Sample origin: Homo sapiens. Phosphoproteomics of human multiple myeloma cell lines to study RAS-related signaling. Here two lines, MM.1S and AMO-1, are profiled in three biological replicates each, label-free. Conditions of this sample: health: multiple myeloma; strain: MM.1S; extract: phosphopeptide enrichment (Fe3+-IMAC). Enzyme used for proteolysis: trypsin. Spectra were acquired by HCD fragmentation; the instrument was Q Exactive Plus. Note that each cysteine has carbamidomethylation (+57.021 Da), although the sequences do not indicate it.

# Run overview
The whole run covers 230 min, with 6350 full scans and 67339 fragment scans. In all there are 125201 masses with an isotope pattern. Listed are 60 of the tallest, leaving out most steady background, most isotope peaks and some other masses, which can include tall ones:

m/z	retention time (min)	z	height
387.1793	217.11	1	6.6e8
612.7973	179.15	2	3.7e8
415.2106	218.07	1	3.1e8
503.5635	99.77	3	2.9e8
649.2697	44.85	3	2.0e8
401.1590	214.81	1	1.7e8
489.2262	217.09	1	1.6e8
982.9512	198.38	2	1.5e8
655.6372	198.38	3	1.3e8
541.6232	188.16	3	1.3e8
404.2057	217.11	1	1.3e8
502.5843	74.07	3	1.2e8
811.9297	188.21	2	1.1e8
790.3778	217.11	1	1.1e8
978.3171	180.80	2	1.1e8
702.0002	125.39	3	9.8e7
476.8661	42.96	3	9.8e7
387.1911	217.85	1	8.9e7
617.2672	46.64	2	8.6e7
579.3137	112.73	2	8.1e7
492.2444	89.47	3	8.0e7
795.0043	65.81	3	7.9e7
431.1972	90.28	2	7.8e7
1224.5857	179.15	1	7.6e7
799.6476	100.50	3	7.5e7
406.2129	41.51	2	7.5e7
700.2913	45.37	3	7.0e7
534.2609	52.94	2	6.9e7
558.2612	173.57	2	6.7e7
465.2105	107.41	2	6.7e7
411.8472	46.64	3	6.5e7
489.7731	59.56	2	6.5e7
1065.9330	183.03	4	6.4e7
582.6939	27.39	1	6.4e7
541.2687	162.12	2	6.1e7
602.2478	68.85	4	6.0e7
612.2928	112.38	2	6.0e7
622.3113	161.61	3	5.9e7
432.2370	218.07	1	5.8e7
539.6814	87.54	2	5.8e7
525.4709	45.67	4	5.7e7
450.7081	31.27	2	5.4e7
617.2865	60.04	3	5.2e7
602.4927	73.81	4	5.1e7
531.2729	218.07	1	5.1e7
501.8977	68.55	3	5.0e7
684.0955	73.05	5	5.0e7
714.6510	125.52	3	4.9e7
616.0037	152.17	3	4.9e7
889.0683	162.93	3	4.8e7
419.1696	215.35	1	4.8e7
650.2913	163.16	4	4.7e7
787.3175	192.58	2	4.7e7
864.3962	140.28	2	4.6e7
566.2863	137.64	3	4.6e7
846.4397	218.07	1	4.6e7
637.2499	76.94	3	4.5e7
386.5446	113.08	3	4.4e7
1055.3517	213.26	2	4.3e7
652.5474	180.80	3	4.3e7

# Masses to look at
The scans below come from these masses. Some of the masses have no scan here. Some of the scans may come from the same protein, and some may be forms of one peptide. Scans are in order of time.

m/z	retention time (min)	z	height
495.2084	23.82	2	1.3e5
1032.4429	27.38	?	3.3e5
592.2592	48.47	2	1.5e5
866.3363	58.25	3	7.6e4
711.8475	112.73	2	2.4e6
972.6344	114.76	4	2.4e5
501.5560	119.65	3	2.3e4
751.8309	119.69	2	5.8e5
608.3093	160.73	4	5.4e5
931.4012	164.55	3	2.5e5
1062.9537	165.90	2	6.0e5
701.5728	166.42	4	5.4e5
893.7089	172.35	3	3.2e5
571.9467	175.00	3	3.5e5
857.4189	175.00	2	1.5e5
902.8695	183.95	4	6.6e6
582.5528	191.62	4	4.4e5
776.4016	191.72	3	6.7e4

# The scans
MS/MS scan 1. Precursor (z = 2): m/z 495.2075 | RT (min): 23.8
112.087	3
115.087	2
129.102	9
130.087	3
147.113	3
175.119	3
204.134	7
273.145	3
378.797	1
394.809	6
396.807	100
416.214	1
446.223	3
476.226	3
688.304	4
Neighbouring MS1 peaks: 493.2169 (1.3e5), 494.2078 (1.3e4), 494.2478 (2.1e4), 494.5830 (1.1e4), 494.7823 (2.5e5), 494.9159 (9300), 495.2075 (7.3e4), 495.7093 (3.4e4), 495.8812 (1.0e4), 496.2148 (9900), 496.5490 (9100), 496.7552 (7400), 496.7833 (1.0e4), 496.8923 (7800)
Match: RSYS(ph)PDGK (confidence 65%) or RS(ph)YSPDGK (confidence 25%)
The peaks do not settle the modification site.
Protein: Matrin-3 (MATR3, P43243)
Peak identities for the leading candidate: {"112.087": "R-NH3 immonium", "129.102": "y1-H2O", "130.087": "y1-NH3", "147.113": "y1", "204.134": "y2", "416.214": "y4", "446.223": "prec-H3PO4^2+", "476.226": "b4-H3PO4", "688.304": "b6-H3PO4"}

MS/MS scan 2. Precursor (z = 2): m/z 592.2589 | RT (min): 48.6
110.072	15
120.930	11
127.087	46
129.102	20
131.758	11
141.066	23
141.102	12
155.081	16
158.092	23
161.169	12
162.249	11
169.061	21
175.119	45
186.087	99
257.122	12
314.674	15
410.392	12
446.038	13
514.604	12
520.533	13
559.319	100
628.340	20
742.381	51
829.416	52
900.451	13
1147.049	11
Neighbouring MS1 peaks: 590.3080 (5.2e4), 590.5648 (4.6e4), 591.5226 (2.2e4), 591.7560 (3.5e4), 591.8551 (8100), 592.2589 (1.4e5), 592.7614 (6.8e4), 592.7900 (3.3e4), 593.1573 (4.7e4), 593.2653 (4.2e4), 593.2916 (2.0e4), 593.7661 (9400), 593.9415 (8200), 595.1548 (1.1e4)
Match: ANASNS(ph)PSSLR (confidence 99%)
Protein: BEN domain-containing protein 3 (BEND3, Q5T5X7)
Peak identities: {"158.092": "a2", "169.061": "b2-NH3", "175.119": "y1", "186.087": "b2", "257.122": "b3", "314.674": "y6-H3PO4^2+", "559.319": "y5", "628.340": "y6-H3PO4", "742.381": "y7-H3PO4", "829.416": "y8-H3PO4", "900.451": "y9-H3PO4"}

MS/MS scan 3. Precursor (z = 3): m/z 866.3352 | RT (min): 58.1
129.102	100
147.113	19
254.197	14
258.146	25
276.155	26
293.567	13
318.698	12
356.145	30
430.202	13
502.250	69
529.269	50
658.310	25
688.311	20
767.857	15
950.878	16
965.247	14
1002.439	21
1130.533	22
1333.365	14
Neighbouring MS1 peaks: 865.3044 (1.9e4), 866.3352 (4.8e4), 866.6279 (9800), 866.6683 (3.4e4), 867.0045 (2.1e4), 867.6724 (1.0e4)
Match: SRDAVETNEKS(ph)NDS(ph)TDGEPEEK (confidence 40%) or SRDAVETNEKSNDS(ph)T(ph)DGEPEEK (confidence 30%) or SRDAVETNEKS(ph)NDST(ph)DGEPEEK (confidence 15%)
The peaks do not settle the modification site.
Protein: TATA-binding protein-associated factor 172 (BTAF1, O14981)
Peak identities for the leading candidate: {"129.102": "y1-H2O", "147.113": "y1", "258.146": "y2-H2O", "276.155": "y2", "356.145": "EPE internal", "430.202": "b4", "502.250": "y4", "529.269": "b5", "658.310": "b6", "688.311": "y6", "1002.439": "b9", "1130.533": "b10"}

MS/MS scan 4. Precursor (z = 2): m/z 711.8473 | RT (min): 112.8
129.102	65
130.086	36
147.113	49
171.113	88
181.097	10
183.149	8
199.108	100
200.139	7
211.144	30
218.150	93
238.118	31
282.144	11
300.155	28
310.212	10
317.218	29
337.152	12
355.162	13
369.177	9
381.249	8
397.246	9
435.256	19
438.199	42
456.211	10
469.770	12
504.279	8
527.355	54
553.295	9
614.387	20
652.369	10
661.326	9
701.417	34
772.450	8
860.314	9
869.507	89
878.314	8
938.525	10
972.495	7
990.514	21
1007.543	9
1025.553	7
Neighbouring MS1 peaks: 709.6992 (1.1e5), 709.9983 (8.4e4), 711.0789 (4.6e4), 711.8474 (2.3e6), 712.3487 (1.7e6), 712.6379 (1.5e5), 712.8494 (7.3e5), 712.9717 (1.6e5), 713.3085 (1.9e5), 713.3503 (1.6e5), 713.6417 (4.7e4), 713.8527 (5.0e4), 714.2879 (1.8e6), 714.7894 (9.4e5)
Match: TPTSS(ph)PASSPLVAK (confidence 95%)
Protein: Ribosomal RNA processing protein 1 homolog B (RRP1B, Q14684)
Peak identities: {"129.102": "y1-H2O", "130.086": "y1-NH3", "147.113": "y1", "171.113": "a2", "181.097": "b2-H2O", "183.149": "PL-CO internal", "199.108": "b2", "200.139": "y2-H2O", "211.144": "PL internal", "218.150": "y2", "282.144": "b3-H2O", "300.155": "b3", "310.212": "PLV internal", "317.218": "y3", "369.177": "b4-H2O", "381.249": "PLVA internal", "397.246": "SPLV internal", "435.256": "y9^2+", "456.211": "b5-H3PO4", "469.770": "y10-H3PO4^2+", "527.355": "y5", "553.295": "PASSPL internal", "614.387": "y6", "661.326": "y13^2+", "701.417": "y7", "772.450": "y8", "869.507": "y9", "938.525": "y10-H3PO4", "1025.553": "y11-H3PO4"}

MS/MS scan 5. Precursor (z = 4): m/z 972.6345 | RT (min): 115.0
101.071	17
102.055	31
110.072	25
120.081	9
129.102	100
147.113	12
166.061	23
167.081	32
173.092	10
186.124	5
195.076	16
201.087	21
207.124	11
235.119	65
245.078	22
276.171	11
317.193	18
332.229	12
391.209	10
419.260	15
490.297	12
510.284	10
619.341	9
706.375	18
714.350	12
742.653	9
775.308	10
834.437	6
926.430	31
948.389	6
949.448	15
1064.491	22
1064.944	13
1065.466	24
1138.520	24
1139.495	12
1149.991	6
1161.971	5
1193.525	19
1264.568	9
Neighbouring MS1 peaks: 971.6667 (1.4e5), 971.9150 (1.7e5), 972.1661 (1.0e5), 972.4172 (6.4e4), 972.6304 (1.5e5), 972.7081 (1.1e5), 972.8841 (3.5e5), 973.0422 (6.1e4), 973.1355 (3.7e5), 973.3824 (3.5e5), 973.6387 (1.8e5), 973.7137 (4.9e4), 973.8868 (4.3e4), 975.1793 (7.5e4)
Match: FKPHPS(ph)NM(ox)MSKLS(ph)SEDEEEDEAEDDQSEASGKK (confidence 15%) or FKPHPS(ph)NM(ox)MSKLSS(ph)EDEEEDEAEDDQSEASGKK (confidence 15%) or FKPHPS(ph)NMM(ox)S(ph)KLSSEDEEEDEAEDDQSEASGKK (confidence 10%) or FKPHPSNM(ox)MS(ph)KLS(ph)SEDEEEDEAEDDQSEASGKK (confidence 10%)
The peaks do not settle the modification site.
Protein: Neuroguidin (NGDN, Q8NEJ9), if the peptide is right
Peak identities for the leading candidate: {"101.071": "Q immonium", "102.055": "E immonium", "110.072": "H immonium", "120.081": "F immonium", "129.102": "y1-H2O", "147.113": "y1", "276.171": "b2", "332.229": "y3", "419.260": "y4", "490.297": "y5", "510.284": "b4", "619.341": "y6", "706.375": "y7", "834.437": "y8", "948.389": "y17^2+", "949.448": "y9", "1064.491": "y10", "1193.525": "y11", "1264.568": "y12"}

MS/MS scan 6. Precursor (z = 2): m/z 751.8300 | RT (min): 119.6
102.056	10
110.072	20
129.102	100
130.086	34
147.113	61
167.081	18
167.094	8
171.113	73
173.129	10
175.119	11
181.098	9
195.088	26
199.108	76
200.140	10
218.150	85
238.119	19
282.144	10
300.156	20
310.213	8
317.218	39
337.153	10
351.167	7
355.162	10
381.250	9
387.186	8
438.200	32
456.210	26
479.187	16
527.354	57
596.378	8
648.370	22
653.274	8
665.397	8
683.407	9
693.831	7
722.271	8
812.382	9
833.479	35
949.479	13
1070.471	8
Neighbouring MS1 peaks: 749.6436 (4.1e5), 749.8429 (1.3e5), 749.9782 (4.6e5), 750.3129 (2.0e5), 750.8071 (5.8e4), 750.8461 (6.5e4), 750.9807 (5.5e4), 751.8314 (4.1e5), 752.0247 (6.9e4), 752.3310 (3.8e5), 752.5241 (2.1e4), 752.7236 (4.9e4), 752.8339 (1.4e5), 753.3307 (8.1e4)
Relative to scan 4, this peptide measures about 79.97 Da heavier. Recurring here: scan 4's b2, b3, y1, y2, y3 and y5. Shifted by that mass: scan 4's y9 to 949.479.
Match: TPTSS(ph)PASS(ph)PLVAK (confidence 85%) or TPTSS(ph)PAS(ph)SPLVAK (confidence 5%) or TPTS(ph)SPASS(ph)PLVAK (confidence 5%)
The peaks do not settle the modification site.
Protein: Ribosomal RNA processing protein 1 homolog B (RRP1B, Q14684)
Peak identities for the leading candidate: {"129.102": "y1-H2O", "130.086": "y1-NH3", "147.113": "y1", "171.113": "a2", "181.098": "b2-H2O", "199.108": "b2", "200.140": "y2-H2O", "218.150": "y2", "282.144": "b3-H2O", "300.156": "b3", "310.213": "PLV internal", "317.218": "y3", "381.250": "PLVA internal", "387.186": "b4", "456.210": "b5-H3PO4", "527.354": "y5", "596.378": "y6-H3PO4", "683.407": "y7-H3PO4", "722.271": "b7", "949.479": "y9"}

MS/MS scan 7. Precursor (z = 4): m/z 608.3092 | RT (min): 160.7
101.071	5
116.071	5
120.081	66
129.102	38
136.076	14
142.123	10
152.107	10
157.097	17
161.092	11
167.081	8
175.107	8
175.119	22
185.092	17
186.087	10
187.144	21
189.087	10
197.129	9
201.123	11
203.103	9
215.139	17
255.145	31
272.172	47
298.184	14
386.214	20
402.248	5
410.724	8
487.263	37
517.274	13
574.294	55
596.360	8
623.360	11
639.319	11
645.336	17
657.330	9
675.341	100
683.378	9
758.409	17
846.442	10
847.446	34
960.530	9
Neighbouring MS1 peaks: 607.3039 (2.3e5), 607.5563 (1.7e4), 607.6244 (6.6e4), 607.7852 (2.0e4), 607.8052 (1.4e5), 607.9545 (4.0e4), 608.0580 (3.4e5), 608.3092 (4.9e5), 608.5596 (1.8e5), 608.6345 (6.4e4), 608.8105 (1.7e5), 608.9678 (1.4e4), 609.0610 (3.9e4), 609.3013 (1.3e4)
Match: LTTTGQVTS(ph)PVKGASFVTSTNPR as its M+1 isotope (confidence 45%) or LTTTGQVTSPVKGAS(ph)FVTSTNPR as its M+1 isotope (confidence 15%) or LTTT(ph)GQVTSPVKGASFVTSTNPR as its M+1 isotope (confidence 10%) or LTT(ph)TGQVTSPVKGASFVTSTNPR as its M+1 isotope (confidence 10%)
The peaks do not settle the modification site.
Protein: DNA ligase 3 (LIG3, P49916), if the peptide is right
Peak identities for the leading candidate: {"101.071": "Q immonium", "120.081": "F immonium", "161.092": "TS-CO internal", "175.107": "TT-CO internal", "175.119": "y1", "185.092": "TT-H2O internal", "186.087": "GQ internal", "187.144": "a2", "189.087": "TS internal", "197.129": "b2-H2O", "201.123": "VT internal", "203.103": "TT internal", "215.139": "b2", "255.145": "y2-NH3", "272.172": "y2", "386.214": "y3", "487.263": "y4", "574.294": "y5", "657.330": "y6-H2O", "675.341": "y6", "683.378": "b7-H2O"}

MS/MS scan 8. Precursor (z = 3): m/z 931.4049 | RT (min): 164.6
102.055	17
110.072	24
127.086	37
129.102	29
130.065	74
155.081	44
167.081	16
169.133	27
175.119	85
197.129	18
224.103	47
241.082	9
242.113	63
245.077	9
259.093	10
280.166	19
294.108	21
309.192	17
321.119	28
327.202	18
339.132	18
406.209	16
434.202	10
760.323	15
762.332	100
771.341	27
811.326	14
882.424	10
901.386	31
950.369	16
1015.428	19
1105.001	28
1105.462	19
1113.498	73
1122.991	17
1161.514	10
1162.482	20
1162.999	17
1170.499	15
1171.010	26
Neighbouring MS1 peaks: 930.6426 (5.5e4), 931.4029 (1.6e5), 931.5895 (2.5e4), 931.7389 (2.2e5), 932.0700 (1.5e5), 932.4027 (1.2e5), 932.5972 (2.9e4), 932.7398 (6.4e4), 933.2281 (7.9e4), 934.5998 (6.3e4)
Match: GPSLNPVLDYDHGSRS(ph)QESGYYDR (confidence 50%) or GPSLNPVLDYDHGS(ph)RSQESGYYDR (confidence 35%)
The peaks do not settle the modification site.
Protein: Matrin-3 (MATR3, P43243)
Peak identities for the leading candidate: {"102.055": "E immonium", "110.072": "H immonium", "127.086": "a2", "155.081": "b2", "169.133": "PV-CO internal", "175.119": "y1", "197.129": "PV internal", "224.103": "b3-H2O", "242.113": "b3", "760.323": "y6", "762.332": "y13-H3PO4^2+", "811.326": "y13^2+", "901.386": "y15-H3PO4^2+", "950.369": "y15^2+", "1015.428": "y17-H3PO4^2+", "1113.498": "y19-H3PO4^2+", "1162.482": "y19^2+", "1170.499": "b21^2+", "1171.010": "b21^2+ isotope"}

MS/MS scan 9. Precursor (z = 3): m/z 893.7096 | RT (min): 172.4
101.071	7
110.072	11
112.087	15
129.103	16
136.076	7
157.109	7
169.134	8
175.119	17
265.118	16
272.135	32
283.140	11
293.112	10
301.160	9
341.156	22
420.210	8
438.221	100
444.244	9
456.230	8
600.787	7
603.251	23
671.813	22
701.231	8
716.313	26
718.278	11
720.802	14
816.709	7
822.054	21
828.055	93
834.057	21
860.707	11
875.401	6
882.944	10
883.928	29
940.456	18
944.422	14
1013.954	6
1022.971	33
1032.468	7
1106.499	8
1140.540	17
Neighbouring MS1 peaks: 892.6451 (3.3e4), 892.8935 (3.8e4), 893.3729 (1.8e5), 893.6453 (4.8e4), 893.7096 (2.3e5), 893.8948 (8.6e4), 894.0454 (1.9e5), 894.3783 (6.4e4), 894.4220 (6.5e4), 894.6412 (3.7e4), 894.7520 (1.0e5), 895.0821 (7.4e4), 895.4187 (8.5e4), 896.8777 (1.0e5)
Match: RDS(ph)FDDRGPSLNPVLDYDHGS(ph)R as its M+1 isotope (confidence 95%)
Protein: Matrin-3 (MATR3, P43243)
Peak identities: {"110.072": "H immonium", "112.087": "R-NH3 immonium", "136.076": "Y immonium", "157.109": "y1-H2O", "175.119": "y1", "272.135": "b2", "301.160": "y3-H3PO4", "341.156": "b3-H3PO4", "438.221": "y4-H3PO4", "603.251": "b5-H3PO4", "671.813": "b12-H3PO4^2+", "701.231": "b5", "716.313": "y6-H3PO4", "718.278": "b6-H3PO4", "720.802": "b12^2+", "860.707": "prec-H3PO4^3+", "875.401": "b15^2+", "882.944": "y16-H3PO4^2+", "883.928": "b16-H3PO4^2+", "940.456": "y17-H3PO4^2+", "944.422": "y8-H3PO4", "1022.971": "b18-H3PO4^2+", "1140.540": "y10-H3PO4"}

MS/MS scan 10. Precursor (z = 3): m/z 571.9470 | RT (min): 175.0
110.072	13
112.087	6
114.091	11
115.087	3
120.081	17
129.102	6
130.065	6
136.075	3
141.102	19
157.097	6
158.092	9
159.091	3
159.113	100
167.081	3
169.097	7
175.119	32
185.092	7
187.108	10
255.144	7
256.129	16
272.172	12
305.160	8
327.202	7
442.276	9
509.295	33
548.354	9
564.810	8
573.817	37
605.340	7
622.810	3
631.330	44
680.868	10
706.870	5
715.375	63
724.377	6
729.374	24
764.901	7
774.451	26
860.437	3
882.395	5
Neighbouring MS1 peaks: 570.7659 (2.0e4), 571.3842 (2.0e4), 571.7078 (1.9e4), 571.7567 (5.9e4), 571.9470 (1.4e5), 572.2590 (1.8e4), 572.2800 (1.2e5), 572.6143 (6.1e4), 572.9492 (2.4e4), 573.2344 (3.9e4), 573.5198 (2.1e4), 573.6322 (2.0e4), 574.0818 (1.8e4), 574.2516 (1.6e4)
Match: SVS(ph)VDESRPELIFR (confidence 98%)
Protein: Autophagy-related protein 2 homolog B (ATG2B, Q96BY7)
Peak identities: {"112.087": "R-NH3 immonium", "120.081": "F immonium", "158.092": "y1-NH3", "159.113": "a2", "169.097": "b2-H2O", "175.119": "y1", "187.108": "b2", "256.129": "b3-H3PO4", "305.160": "y2-NH3", "509.295": "y8^2+", "548.354": "y4", "564.810": "y9-H2O^2+", "573.817": "y9^2+", "631.330": "y10^2+", "680.868": "y11^2+", "715.375": "y12-H3PO4^2+", "774.451": "y6"}

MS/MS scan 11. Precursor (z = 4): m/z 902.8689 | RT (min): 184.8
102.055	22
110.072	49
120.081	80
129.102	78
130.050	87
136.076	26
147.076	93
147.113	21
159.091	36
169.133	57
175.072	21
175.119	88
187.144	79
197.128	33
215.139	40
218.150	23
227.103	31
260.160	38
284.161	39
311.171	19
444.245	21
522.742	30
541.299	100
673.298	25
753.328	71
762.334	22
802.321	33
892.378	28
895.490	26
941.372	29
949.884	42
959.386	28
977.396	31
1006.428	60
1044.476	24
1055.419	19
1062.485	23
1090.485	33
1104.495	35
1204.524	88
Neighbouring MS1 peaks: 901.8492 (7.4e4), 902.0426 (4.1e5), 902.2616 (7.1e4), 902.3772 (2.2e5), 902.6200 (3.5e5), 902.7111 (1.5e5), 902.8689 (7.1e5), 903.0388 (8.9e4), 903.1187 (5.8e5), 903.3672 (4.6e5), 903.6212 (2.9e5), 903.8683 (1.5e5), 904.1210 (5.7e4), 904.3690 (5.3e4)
Match: DSFDDRGPSLNPVLDYDHGSRS(ph)QES(ph)GYYDR as its M+1 isotope (confidence 25%) or DSFDDRGPSLNPVLDYDHGS(ph)RSQES(ph)GYYDR as its M+1 isotope (confidence 25%) or DSFDDRGPSLNPVLDY(ph)DHGSRSQES(ph)GYYDR as its M+1 isotope (confidence 20%) or DSFDDRGPSLNPVLDYDHGS(ph)RS(ph)QESGYYDR as its M+1 isotope (confidence 10%)
The peaks do not settle the modification site.
Protein: Matrin-3 (MATR3, P43243), if the peptide is right
Peak identities for the leading candidate: {"102.055": "E immonium", "110.072": "H immonium", "120.081": "F immonium", "136.076": "Y immonium", "175.072": "a2", "175.119": "y1", "311.171": "NPV internal", "673.298": "y5", "802.321": "y13-H3PO4^2+", "941.372": "y15-H3PO4^2+", "959.386": "b9-H2O", "977.396": "b9", "1055.419": "y17-H3PO4^2+", "1062.485": "a10", "1090.485": "b10", "1204.524": "b11"}

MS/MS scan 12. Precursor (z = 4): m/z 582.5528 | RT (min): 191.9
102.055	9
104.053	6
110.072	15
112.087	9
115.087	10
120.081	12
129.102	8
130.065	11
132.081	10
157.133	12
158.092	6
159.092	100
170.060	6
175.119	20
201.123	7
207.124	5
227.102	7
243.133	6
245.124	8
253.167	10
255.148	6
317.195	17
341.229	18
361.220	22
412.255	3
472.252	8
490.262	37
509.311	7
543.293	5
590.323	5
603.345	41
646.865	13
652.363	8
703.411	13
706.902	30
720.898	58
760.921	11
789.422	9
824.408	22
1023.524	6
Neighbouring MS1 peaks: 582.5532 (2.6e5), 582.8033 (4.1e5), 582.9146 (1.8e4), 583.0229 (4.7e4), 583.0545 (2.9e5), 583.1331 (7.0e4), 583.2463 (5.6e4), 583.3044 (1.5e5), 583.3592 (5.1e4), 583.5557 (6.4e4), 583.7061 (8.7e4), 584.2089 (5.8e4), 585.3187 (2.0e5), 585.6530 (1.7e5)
Match: ALRPAS(ph)MDLLRPHWLEVSR (confidence 99%)
Protein: Lck-interacting transmembrane adapter 1 (LIME1, Q9H400)
Peak identities: {"102.055": "E immonium", "104.053": "M immonium", "110.072": "H immonium", "112.087": "R-NH3 immonium", "157.133": "a2", "158.092": "y1-NH3", "159.092": "W immonium", "175.119": "y1", "243.133": "LE internal", "245.124": "y2-NH3", "341.229": "b3", "361.220": "y3", "472.252": "y4-H2O", "490.262": "y4", "590.323": "y9^2+", "603.345": "y5", "646.865": "y10^2+", "652.363": "b12-H3PO4^2+", "703.411": "y11^2+", "720.898": "b13-H3PO4^2+", "760.921": "y12^2+", "789.422": "y6", "824.408": "b8-H3PO4"}

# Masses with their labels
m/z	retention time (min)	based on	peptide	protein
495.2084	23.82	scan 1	RSYS(ph)PDGK (site uncertain)	MATR3
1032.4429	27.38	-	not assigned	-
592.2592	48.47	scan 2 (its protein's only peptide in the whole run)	ANASNS(ph)PSSLR	BEND3 (rests on one peptide)
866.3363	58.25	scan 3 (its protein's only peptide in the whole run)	SRDAVETNEKS(ph)NDS(ph)TDGEPEEK (site uncertain)	BTAF1 (rests on one peptide)
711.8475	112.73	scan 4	TPTSS(ph)PASSPLVAK	RRP1B
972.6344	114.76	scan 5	FKPHPS(ph)NM(ox)MSKLS(ph)SEDEEEDEAEDDQSEASGKK (only a guess)	NGDN, if the peptide is right
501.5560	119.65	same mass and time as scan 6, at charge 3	TPTSS(ph)PASS(ph)PLVAK (site uncertain)	RRP1B
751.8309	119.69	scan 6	TPTSS(ph)PASS(ph)PLVAK (site uncertain)	RRP1B
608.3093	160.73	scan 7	LTTTGQVTS(ph)PVKGASFVTSTNPR as its M+1 isotope (only a guess)	LIG3, if the peptide is right
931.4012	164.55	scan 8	GPSLNPVLDYDHGSRS(ph)QESGYYDR (site uncertain)	MATR3
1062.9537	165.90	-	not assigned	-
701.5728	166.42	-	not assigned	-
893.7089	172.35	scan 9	RDS(ph)FDDRGPSLNPVLDYDHGS(ph)R as its M+1 isotope	MATR3
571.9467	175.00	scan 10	SVS(ph)VDESRPELIFR	ATG2B
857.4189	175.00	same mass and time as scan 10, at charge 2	SVS(ph)VDESRPELIFR	ATG2B
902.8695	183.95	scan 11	DSFDDRGPSLNPVLDYDHGSRS(ph)QES(ph)GYYDR as its M+1 isotope (only a guess)	MATR3, if the peptide is right
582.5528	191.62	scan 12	ALRPAS(ph)MDLLRPHWLEVSR	LIME1
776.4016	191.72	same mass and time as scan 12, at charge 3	ALRPAS(ph)MDLLRPHWLEVSR	LIME1

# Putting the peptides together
- Scans 1, 8 and 9: 3 peptides of Matrin-3 (MATR3, P43243). These scans cover residues 186-216 and 595-602 of its 847 residues. Scan 11 may belong here too.